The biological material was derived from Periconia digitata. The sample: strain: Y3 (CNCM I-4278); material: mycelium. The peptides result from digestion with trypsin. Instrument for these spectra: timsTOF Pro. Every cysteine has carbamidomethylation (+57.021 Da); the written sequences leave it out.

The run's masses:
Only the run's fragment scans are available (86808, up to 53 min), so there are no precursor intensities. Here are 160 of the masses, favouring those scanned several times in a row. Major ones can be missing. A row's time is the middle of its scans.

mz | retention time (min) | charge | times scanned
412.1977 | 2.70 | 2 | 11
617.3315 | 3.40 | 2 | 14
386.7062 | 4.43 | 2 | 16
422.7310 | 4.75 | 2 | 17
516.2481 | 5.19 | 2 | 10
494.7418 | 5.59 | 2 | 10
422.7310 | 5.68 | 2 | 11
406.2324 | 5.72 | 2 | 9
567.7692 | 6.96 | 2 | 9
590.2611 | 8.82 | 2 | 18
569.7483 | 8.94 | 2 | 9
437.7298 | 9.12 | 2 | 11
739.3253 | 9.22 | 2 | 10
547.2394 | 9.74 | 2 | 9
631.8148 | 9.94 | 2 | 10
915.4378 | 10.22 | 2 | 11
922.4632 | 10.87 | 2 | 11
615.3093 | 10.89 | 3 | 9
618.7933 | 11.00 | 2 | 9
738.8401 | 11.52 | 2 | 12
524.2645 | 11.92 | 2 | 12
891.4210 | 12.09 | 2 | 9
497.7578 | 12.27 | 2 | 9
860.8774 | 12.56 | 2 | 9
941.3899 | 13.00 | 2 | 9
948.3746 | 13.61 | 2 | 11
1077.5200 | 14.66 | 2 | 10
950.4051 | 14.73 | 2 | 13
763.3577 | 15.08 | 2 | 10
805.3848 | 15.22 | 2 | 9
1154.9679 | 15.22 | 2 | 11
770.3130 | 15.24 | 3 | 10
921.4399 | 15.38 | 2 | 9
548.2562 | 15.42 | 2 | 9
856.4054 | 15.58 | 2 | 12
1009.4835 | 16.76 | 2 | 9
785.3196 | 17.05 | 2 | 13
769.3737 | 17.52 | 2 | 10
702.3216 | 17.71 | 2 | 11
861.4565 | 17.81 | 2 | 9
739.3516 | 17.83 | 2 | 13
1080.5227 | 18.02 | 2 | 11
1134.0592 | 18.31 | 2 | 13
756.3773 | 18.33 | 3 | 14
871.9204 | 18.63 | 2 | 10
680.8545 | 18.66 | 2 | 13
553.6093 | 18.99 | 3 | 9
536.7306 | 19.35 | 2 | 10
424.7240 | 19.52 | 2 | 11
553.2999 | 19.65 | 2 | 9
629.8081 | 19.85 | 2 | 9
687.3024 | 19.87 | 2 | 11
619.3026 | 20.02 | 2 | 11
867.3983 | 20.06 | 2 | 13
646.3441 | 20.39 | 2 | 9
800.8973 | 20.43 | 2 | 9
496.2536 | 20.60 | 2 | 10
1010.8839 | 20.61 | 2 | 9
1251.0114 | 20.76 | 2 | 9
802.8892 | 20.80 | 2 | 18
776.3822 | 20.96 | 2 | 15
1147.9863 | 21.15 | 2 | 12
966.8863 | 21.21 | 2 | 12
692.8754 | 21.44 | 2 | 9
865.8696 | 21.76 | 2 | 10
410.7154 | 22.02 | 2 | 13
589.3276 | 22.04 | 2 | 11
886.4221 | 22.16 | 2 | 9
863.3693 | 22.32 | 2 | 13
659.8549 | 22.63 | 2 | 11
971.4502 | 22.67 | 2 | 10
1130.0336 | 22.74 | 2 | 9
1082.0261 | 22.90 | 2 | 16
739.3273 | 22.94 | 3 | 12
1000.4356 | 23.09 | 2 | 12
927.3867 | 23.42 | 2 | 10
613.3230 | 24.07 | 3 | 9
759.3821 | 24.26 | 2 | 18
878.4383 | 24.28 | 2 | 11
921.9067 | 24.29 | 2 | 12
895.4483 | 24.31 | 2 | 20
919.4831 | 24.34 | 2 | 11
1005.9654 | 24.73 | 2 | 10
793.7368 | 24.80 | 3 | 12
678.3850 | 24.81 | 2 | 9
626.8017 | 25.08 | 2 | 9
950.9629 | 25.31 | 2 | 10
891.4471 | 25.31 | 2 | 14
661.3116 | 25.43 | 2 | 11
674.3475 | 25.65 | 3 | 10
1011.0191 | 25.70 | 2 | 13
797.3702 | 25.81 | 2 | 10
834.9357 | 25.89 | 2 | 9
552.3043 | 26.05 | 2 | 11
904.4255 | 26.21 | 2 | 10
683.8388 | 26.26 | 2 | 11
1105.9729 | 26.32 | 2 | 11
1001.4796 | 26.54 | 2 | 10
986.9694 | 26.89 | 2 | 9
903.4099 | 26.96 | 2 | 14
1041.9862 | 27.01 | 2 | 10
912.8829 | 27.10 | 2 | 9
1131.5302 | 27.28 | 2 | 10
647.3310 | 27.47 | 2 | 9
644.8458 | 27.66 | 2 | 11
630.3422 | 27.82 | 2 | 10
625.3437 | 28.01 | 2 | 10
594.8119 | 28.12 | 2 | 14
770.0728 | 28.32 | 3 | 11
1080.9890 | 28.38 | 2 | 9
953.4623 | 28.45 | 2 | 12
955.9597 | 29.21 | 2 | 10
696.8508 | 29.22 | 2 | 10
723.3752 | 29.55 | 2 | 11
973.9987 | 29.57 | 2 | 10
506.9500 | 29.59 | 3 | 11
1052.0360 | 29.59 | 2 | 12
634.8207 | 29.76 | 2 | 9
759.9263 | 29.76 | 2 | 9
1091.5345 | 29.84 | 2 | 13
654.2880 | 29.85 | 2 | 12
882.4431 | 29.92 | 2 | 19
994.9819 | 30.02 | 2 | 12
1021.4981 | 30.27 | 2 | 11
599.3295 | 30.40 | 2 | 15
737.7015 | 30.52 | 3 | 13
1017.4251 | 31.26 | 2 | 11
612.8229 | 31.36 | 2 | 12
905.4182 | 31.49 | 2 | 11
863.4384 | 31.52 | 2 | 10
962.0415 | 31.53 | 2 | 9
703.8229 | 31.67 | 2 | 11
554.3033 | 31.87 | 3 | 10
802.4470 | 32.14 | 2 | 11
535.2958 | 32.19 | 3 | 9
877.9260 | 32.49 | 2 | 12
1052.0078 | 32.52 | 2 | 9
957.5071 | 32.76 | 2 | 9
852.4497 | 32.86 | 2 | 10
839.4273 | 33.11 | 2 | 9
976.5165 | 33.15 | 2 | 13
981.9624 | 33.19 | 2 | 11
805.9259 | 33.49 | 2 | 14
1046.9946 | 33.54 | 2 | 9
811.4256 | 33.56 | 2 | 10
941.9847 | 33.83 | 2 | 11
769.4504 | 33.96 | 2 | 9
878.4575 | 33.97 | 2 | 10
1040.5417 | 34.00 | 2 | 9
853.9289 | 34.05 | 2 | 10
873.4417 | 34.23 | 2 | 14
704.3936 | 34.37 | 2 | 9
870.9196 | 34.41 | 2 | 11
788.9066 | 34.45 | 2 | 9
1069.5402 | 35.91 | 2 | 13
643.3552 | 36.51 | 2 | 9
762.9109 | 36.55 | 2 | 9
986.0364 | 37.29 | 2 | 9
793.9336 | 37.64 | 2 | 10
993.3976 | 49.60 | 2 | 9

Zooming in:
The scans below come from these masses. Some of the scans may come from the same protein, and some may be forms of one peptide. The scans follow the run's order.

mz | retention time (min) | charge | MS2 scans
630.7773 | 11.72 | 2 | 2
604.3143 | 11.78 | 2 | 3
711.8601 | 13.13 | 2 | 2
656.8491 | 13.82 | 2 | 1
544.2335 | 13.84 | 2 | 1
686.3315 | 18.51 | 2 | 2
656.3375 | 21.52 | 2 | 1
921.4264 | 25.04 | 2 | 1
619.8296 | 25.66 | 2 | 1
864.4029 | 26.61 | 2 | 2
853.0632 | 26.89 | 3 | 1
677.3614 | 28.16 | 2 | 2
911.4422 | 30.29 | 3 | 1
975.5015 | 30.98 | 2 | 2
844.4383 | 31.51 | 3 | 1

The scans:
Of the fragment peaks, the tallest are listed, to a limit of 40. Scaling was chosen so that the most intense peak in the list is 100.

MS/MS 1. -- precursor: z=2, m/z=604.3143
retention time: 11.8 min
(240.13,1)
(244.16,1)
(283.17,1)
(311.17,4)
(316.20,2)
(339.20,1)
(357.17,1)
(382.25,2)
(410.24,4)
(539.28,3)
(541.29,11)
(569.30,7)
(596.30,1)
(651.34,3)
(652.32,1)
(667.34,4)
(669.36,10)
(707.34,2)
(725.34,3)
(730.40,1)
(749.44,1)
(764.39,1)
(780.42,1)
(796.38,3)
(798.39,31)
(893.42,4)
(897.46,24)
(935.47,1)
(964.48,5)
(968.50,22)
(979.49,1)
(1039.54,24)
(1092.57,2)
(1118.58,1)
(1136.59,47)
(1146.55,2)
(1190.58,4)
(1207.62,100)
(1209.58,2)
Explained peaks:
240.13 b3
244.16 y2
283.17 a4
311.17 b4
410.24 b5
539.28 b6
541.29 y5
596.30 internal PAAVEQ
651.34 y6-H2O
652.32 y6-NH3
667.34 b7
669.36 y6
764.39 b8
798.39 y7
893.42 b9
897.46 y8
964.48 b10
968.50 y9
1039.54 y10
1118.58 y11-H2O
1136.59 y11
1207.62 prec
ID: APAAVEQPEAPK (very high)

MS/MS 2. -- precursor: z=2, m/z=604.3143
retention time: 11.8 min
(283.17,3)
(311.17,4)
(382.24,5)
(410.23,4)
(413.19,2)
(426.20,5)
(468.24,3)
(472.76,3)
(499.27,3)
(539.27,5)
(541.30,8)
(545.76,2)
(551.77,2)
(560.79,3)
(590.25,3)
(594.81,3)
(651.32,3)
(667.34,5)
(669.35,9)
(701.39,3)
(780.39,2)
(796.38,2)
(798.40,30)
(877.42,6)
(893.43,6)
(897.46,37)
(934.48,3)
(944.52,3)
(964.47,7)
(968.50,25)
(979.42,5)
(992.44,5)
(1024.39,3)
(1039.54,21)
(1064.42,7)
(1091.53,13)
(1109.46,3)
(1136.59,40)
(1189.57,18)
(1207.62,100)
The same precursor as scan 1 and at about the same time. Recurring here: scan 1's b10, y5, y6, y7, y8, y9, y10 and y11.
Explained peaks:
311.17 b4
410.23 b5
541.30 y5
667.34 b7
669.35 y6
780.39 y7-H2O
798.40 y7
893.43 b9
897.46 y8
964.47 b10
968.50 y9
1039.54 y10
1136.59 y11
1207.62 prec
ID: APAAVEQPEAPK (very high)

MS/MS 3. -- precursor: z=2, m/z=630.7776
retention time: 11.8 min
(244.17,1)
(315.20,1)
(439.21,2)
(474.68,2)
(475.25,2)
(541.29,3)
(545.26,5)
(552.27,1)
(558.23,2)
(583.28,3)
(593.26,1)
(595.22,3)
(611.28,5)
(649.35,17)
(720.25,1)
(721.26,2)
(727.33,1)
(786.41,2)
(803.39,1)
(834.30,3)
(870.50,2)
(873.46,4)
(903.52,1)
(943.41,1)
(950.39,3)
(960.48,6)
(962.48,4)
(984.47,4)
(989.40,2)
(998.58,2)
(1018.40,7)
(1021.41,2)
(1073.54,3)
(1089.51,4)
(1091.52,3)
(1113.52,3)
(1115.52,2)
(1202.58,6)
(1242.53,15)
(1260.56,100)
Explained peaks:
244.17 y2
315.20 y3
541.29 y5
720.25 b7
834.30 y7-NH3
950.39 y8
1021.41 y9
ID: APAAVEQPEAPK with an iron(III) ion in place of three protons (+52.911 Da); the site is not settled (very low)

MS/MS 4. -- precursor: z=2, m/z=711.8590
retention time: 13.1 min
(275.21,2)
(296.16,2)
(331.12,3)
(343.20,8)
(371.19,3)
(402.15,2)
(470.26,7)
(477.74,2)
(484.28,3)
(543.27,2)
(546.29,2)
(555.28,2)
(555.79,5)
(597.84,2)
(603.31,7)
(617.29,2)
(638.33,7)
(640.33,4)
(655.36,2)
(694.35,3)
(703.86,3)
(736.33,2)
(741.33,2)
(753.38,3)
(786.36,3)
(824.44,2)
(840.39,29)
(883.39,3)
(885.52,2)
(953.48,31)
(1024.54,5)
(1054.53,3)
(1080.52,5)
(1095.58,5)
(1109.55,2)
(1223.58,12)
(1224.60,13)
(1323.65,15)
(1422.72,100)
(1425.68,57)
Explained peaks:
296.16 b3-H2O
343.20 y3
371.19 b4
470.26 b5
546.29 y11-H2O++
555.28 y11++
638.33 y6
736.33 y7-NH3
753.38 y7
840.39 y8
953.48 y9
1080.52 b11
1109.55 y11
1224.60 y12
1323.65 y13
1422.72 prec
ID: VVDGVISDSAHPAR (very high)

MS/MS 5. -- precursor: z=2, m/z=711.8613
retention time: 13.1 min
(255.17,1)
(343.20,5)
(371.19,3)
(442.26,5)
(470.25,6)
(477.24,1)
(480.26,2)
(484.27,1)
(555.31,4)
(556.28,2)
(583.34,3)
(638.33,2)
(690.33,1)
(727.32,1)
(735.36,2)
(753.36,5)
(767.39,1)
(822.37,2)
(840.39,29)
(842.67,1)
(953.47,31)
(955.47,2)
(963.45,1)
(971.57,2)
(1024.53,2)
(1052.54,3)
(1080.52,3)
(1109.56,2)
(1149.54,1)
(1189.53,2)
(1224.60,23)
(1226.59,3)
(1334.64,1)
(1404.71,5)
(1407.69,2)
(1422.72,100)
The same precursor as scan 4 and at about the same time. The peaks in common include scan 4's b4, b5, b11, y6, y8, y9 and y11.
Explained peaks:
371.19 b4
442.26 a5
470.25 b5
477.24 y9++
480.26 y4
583.34 b6
638.33 y6
753.36 y7
767.39 b8-H2O
822.37 y8-H2O
840.39 y8
953.47 y9
1052.54 y10
1080.52 b11
1109.56 y11
1422.72 prec
ID: VVDGVISDSAHPAR (very high)

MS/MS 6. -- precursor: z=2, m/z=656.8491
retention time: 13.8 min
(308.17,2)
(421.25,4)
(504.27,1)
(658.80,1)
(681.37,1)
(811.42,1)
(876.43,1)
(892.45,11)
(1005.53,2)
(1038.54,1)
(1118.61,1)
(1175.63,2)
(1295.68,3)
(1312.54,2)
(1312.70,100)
Explained peaks:
308.17 b3
421.25 b4
504.27 y4
681.37 b6
892.45 y7
1005.53 y8
1038.54 b9
1118.61 y9
1175.63 y10
1312.70 prec
ID: HGLLPYQTQQK (very high)

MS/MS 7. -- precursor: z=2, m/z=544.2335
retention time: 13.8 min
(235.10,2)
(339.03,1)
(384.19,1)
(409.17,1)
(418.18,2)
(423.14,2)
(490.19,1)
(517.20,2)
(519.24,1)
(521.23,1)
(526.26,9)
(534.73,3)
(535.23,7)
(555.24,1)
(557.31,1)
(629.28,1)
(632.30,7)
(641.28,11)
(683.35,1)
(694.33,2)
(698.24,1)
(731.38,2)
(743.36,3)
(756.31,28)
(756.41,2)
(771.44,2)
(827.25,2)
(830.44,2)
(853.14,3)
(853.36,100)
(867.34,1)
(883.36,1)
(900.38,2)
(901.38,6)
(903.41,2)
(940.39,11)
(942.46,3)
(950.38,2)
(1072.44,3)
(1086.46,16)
Explained peaks:
418.18 y7-H2O++
526.26 y4
535.23 prec-H2O++
641.28 y5
756.31 y6
853.36 y7
940.39 y8
ID: FSPDDTYSR (very high)

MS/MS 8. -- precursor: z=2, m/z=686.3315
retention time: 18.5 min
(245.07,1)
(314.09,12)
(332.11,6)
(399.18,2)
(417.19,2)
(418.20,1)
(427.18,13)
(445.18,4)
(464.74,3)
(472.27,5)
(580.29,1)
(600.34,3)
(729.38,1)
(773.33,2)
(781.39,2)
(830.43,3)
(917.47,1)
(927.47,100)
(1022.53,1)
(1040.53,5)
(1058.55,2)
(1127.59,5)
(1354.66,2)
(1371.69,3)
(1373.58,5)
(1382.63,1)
Explained peaks:
314.09 b3-H2O
332.11 b3
427.18 b4-H2O
445.18 b4
472.27 y4
600.34 y5
729.38 y6
830.43 y7
927.47 y8
1022.53 y9-H2O
1127.59 y10
ID: DESIPTEQPEVK (very high)

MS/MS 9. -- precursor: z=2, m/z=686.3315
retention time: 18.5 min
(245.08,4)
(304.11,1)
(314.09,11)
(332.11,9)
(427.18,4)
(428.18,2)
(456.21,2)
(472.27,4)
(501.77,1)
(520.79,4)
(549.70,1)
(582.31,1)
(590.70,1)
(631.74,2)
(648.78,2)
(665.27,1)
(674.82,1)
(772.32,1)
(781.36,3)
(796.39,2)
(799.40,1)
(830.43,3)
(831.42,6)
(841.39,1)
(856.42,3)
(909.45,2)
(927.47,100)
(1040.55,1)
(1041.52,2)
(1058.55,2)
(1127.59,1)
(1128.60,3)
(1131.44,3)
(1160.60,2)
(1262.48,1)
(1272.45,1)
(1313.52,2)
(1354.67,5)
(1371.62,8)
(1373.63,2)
Same precursor as scan 8 and at about the same time. Shared peaks include scan 8's b3, y4, y7, y8 and y10.
Explained peaks:
245.08 b2
314.09 b3-H2O
332.11 b3
427.18 b4-H2O
456.21 internal PTEQ
472.27 y4
520.79 y9++
582.31 y5-H2O
772.32 b7
830.43 y7
909.45 y8-H2O
927.47 y8
1040.55 y9
1127.59 y10
ID: DESIPTEQPEVK (very high)

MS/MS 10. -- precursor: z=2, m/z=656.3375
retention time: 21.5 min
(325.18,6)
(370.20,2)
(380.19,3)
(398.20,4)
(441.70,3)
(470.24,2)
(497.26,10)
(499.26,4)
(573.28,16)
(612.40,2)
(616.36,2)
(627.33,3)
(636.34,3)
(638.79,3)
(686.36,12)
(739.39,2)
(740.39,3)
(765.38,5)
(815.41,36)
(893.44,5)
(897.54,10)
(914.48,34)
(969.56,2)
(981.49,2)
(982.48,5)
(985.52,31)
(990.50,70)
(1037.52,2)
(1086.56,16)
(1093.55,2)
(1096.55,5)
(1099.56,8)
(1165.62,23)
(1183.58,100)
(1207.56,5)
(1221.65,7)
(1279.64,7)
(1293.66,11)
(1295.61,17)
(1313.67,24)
Explained peaks:
370.20 a5
380.19 b5-H2O
398.20 b5
497.26 b6
573.28 y5
686.36 y6
739.39 b8
815.41 y7
914.48 y8
985.52 y9
1086.56 y10
1165.62 y11-H2O
ID: GAPTAVELPEAEK (very high)

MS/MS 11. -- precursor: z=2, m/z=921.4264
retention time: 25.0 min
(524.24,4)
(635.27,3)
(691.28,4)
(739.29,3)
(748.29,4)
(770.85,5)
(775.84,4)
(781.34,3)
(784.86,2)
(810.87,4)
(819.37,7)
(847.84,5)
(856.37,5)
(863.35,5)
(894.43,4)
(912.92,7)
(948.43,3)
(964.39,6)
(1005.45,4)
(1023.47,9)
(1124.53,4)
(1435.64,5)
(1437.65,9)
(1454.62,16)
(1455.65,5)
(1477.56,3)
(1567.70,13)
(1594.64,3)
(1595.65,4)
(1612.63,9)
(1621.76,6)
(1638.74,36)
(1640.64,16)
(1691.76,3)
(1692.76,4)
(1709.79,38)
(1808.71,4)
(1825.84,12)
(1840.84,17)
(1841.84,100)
Explained peaks:
524.24 b5
635.27 b6-H2O
775.84 b14-NH3++
781.34 b7
810.87 b15-H2O++
819.37 y8
894.43 b8
912.92 prec-NH3++
948.43 y9
1005.45 b9-H2O
1023.47 b9
1124.53 b10
1454.62 b13
1567.70 b14
1621.76 b15-NH3
1638.74 b15
1691.76 b16-H2O
1692.76 b16-NH3
1709.79 b16
1841.84 prec
ID: EHSAVEQLETSQDLAAN (very high)

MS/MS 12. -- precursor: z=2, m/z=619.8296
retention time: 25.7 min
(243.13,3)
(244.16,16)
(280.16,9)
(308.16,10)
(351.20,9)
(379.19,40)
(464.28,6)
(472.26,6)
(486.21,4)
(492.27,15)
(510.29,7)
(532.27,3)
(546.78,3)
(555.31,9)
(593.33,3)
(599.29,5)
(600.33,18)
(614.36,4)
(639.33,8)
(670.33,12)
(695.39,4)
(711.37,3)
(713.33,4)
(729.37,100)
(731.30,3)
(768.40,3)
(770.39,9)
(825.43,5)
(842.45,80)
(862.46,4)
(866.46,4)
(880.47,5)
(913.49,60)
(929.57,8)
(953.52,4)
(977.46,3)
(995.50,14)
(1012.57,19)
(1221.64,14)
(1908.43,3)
Explained peaks:
244.16 y2
308.16 b3-H2O
379.19 b4-H2O
492.27 b5-H2O
510.29 b5
555.31 y10++
600.33 y5
639.33 b6
711.37 y6-H2O
729.37 y6
825.43 y7-NH3
842.45 y7
862.46 b8-H2O
880.47 b8
913.49 y8
995.50 b9
1012.57 y9
ID: EPVAIEQLDPK (very high)

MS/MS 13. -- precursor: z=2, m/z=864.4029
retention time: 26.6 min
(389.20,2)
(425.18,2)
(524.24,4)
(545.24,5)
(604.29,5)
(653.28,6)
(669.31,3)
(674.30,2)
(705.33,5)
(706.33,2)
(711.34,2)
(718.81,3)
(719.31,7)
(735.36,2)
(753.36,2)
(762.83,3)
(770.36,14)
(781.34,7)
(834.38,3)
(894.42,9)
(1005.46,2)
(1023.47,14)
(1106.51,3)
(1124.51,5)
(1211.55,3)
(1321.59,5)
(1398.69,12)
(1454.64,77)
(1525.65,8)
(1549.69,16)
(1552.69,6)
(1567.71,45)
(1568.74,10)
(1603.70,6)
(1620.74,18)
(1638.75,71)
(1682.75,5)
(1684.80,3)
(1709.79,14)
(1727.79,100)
Compared with scan 11, this peptide measures about 114.05 Da lighter. The peaks in common include that scan's b5, b7, b8, b9, b10, b13, b14 and b15. Moved by the same mass: that scan's y8 to 705.33 (y7 here), y9 to 834.38 (y8 here).
Explained peaks:
389.20 y4
425.18 b4
524.24 b5
604.29 y6
653.28 b6
705.33 y7
718.81 b13-H2O++
719.31 b13-NH3++
781.34 b7
834.38 y8
894.42 b8
1005.46 b9-H2O
1023.47 b9
1106.51 b10-H2O
1124.51 b10
1211.55 b11
1321.59 b12-H2O
1454.64 b13
1549.69 b14-H2O
1567.71 b14
1620.74 b15-H2O
1638.75 b15
1727.79 prec
ID: EHSAVEQLETSQDLAA (very high)

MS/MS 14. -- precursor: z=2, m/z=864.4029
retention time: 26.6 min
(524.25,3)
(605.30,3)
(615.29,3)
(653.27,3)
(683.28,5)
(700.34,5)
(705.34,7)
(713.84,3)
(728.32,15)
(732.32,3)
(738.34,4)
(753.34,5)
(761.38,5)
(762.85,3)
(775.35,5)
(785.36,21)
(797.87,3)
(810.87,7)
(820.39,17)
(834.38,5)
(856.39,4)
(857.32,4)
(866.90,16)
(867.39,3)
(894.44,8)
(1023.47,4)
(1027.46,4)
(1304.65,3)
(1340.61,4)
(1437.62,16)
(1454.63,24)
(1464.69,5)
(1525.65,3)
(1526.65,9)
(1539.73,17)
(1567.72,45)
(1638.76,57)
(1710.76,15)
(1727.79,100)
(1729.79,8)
The same precursor as scan 13 and at about the same time. The peaks in common include scan 13's b5, b8, b9, b13, b14, b15, y7 and y8.
Explained peaks:
524.25 b5
705.34 y7
775.35 b14-H2O++
810.87 b15-H2O++
834.38 y8
894.44 b8
1023.47 b9
1437.62 b13-NH3
1454.63 b13
1539.73 a14
1567.72 b14
1638.76 b15
1727.79 prec
ID: EHSAVEQLETSQDLAA (high)

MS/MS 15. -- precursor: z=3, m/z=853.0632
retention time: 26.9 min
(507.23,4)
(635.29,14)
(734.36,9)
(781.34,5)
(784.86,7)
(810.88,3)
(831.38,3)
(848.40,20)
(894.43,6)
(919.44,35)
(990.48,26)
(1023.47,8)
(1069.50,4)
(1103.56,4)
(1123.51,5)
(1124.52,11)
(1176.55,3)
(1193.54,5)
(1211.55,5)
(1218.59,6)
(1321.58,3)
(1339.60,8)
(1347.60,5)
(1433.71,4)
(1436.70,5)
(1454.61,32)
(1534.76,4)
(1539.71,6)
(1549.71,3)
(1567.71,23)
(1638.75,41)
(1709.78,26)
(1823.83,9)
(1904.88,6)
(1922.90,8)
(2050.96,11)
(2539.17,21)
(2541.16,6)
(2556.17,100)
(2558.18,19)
Relative to scan 11, the neutral mass is about 715.33 Da heavier. The peaks in common include that scan's b7, b8, b9, b10, b13, b14, b15 and b16.
Explained peaks:
507.23 y5
635.29 y6
734.36 y7
781.34 b7
810.88 b15-H2O++
831.38 y8-NH3
848.40 y8
894.43 b8
919.44 y9
990.48 y10
1023.47 b9
1069.50 b20++
1103.56 y11
1124.52 b10
1193.54 b11-H2O
1211.55 b11
1218.59 y12
1321.58 b12-H2O
1339.60 b12
1454.61 b13
1549.71 b14-H2O
1567.71 b14
1638.75 b15
1709.78 b16
1823.83 b17
1904.88 b18-H2O
1922.90 b18
2050.96 b19
ID: EHSAVEQLETSQDLAANVQSDASK (very high)

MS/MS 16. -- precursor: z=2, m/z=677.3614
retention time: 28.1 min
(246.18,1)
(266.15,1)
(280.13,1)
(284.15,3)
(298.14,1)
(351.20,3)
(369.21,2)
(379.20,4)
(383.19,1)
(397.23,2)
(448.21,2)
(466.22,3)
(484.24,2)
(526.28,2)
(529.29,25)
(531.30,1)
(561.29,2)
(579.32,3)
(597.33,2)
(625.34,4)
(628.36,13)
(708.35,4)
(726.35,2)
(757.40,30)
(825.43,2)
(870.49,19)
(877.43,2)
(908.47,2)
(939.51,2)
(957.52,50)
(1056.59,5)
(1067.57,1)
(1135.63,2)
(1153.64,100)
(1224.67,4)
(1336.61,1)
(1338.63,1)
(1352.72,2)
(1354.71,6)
Explained peaks:
246.18 y2
280.13 b3-H2O
298.14 b3
379.20 y7++
383.19 internal EVPG
466.22 b5-H2O
484.24 b5
529.29 y5
579.32 b6-H2O
597.33 b6
628.36 y6
708.35 b7-H2O
726.35 b7
757.40 y7
825.43 b8
870.49 y8
939.51 y9-H2O
957.52 y9
1056.59 y10
1135.63 y11-H2O
1153.64 y11
1224.67 y12
ID: EAPVSIEVPGEVK (very high)

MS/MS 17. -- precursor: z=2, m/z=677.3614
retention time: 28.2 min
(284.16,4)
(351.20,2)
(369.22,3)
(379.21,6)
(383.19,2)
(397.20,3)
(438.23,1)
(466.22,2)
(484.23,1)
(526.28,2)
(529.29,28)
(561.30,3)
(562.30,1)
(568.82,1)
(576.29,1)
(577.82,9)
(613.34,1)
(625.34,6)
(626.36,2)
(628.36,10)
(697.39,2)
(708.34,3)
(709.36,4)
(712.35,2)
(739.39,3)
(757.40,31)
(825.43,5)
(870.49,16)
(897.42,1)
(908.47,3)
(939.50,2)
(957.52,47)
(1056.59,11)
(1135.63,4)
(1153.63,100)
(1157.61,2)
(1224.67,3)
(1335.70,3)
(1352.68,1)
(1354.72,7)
Same precursor as scan 16 and at about the same time. Recurring here: scan 16's y6, y7, y7++, y8, y9, y10, y11 and y12.
Explained peaks:
284.16 internal PVS
379.21 y7++
383.19 internal EVPG
397.20 b4
466.22 b5-H2O
484.23 b5
526.28 internal PVSIE
529.29 y5
568.82 y11-NH3++
628.36 y6
708.34 b7-H2O
739.39 y7-H2O
757.40 y7
825.43 b8
870.49 y8
939.50 y9-H2O
957.52 y9
1056.59 y10
1135.63 y11-H2O
1153.63 y11
1224.67 y12
ID: EAPVSIEVPGEVK (very high)

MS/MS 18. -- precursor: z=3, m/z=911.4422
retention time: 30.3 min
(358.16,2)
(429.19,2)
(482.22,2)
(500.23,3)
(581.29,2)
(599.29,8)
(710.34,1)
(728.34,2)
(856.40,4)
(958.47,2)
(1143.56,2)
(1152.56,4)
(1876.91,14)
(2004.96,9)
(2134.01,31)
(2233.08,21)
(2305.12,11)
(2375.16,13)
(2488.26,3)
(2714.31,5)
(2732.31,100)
Explained peaks:
358.16 b3
429.19 b4
482.22 b5-H2O
500.23 b5
581.29 b6-H2O
599.29 b6
710.34 b7-H2O
728.34 b7
856.40 b8
958.47 y9
1143.56 y21-H2O++
1152.56 y21++
1876.91 y17
2004.96 y18
2134.01 y19
2233.08 y20
2375.16 y22
2488.26 y23
2732.31 prec
ID: EDIAAVEQPDIVEEHVPSEQLEGAK (high)

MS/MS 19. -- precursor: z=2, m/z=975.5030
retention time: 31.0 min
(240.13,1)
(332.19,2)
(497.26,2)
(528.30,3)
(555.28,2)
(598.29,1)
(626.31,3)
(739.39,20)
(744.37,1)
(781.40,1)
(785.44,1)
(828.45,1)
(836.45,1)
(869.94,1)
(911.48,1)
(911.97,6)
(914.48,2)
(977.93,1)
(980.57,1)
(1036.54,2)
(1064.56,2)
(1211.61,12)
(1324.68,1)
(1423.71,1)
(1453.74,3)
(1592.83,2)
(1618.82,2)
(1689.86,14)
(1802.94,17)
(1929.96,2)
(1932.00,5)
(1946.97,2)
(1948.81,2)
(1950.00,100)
Relative to scan 10, the neutral mass is about 638.33 Da heavier. Recurring here: that scan's b8. Moved by the same mass: scan 10's b5 to 1036.54 (b11 here), y5 to 1211.61 (y11 here), y6 to 1324.68 (y12 here), y7 to 1453.74 (y13 here).
Explained peaks:
528.30 y5
555.28 internal PEAEK
626.31 b7
739.39 b8
785.44 y7
836.45 b9
911.48 y17++
914.48 y8
1036.54 b11
1211.61 y11
1324.68 y12
1453.74 y13
1618.82 b16
1689.86 b17
1802.94 b18
1950.00 prec
ID: GAPTAVELPEAEKEPVAIE (very high)

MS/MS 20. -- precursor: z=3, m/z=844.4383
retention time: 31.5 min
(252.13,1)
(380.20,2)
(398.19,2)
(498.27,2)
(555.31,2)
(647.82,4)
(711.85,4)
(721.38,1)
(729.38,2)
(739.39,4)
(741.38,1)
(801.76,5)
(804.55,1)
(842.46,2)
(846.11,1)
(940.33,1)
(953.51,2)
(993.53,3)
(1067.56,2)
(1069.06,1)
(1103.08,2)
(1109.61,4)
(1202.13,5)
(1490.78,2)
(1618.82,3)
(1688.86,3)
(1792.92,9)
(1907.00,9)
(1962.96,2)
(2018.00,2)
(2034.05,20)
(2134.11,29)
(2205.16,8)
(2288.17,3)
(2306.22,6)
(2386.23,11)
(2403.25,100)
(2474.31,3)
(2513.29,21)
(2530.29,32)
Relative to scan 19, the neutral mass is about 581.30 Da heavier. The peaks in common include scan 19's b8 and b16. Shifted by that mass, divided by the ion's charge: scan 19's y5 to 1109.61 (y10 here), y11 to 1792.92 (y16 here), y17++ to 1202.13 (y22++ here).
Explained peaks:
380.20 b5-H2O
498.27 y9-NH3++
555.31 y10++
711.85 b14++
721.38 b8-H2O
729.38 y6
739.39 b8
801.76 y22+++
842.46 y7
953.51 y17++
1067.56 y19++
1103.08 y20++
1109.61 y10
1202.13 y22++
1618.82 b16
1792.92 y16
2018.00 y18-NH3
2134.11 y19
2205.16 y20
2288.17 b22
2306.22 y21
2386.23 y22-NH3
2403.25 y22
2474.31 y23
ID: GAPTAVELPEAEKEPVAIEQLDPK (very high)

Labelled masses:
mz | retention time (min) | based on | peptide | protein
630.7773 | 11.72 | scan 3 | APAAVEQPEAPK, carrying an iron(III) ion in place of three protons (+52.911 Da) at an undetermined site (only a guess) | Mucin-7 (A0A9W4UIQ4), if the peptide is right
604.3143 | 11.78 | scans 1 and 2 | APAAVEQPEAPK | Mucin-7 (A0A9W4UIQ4)
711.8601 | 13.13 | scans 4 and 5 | VVDGVISDSAHPAR | H/ACA ribonucleoprotein complex subunit NOP10 (A0A9W4XFP7)
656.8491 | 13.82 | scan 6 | HGLLPYQTQQK | H/ACA ribonucleoprotein complex subunit NOP10 (A0A9W4XFP7)
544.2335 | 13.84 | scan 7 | FSPDDTYSR | H/ACA ribonucleoprotein complex subunit NOP10 (A0A9W4XFP7)
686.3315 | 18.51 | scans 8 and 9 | DESIPTEQPEVK | Mucin-7 (A0A9W4UIQ4)
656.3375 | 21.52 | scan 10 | GAPTAVELPEAEK | Mucin-7 (A0A9W4UIQ4)
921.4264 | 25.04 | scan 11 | EHSAVEQLETSQDLAAN | Mucin-7 (A0A9W4UIQ4)
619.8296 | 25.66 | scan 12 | EPVAIEQLDPK | Mucin-7 (A0A9W4UIQ4)
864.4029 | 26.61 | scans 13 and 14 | EHSAVEQLETSQDLAA | Mucin-7 (A0A9W4UIQ4)
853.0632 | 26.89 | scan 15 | EHSAVEQLETSQDLAANVQSDASK | Mucin-7 (A0A9W4UIQ4)
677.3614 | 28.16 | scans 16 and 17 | EAPVSIEVPGEVK | Mucin-7 (A0A9W4UIQ4)
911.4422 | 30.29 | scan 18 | EDIAAVEQPDIVEEHVPSEQLEGAK | Mucin-7 (A0A9W4UIQ4)
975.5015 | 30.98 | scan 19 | GAPTAVELPEAEKEPVAIE | Mucin-7 (A0A9W4UIQ4)
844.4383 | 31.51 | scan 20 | GAPTAVELPEAEKEPVAIEQLDPK | Mucin-7 (A0A9W4UIQ4)

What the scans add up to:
- Scans 1, 2, 8, 9, 10, 11, 12, 13, 14, 15, 16, 17, 18, 19 and 20: 11 peptides of Mucin-7 (PDIGIT_LOCUS8812, A0A9W4UIQ4). These scans cover residues 683-792 of its 811 residues. Scan 3 may belong here too.
- Scans 4, 5, 6 and 7: 3 peptides of H/ACA ribonucleoprotein complex subunit NOP10 (PDIGIT_LOCUS3050, A0A9W4XFP7). These scans cover residues 20-42 and 51-61 of its 68 residues.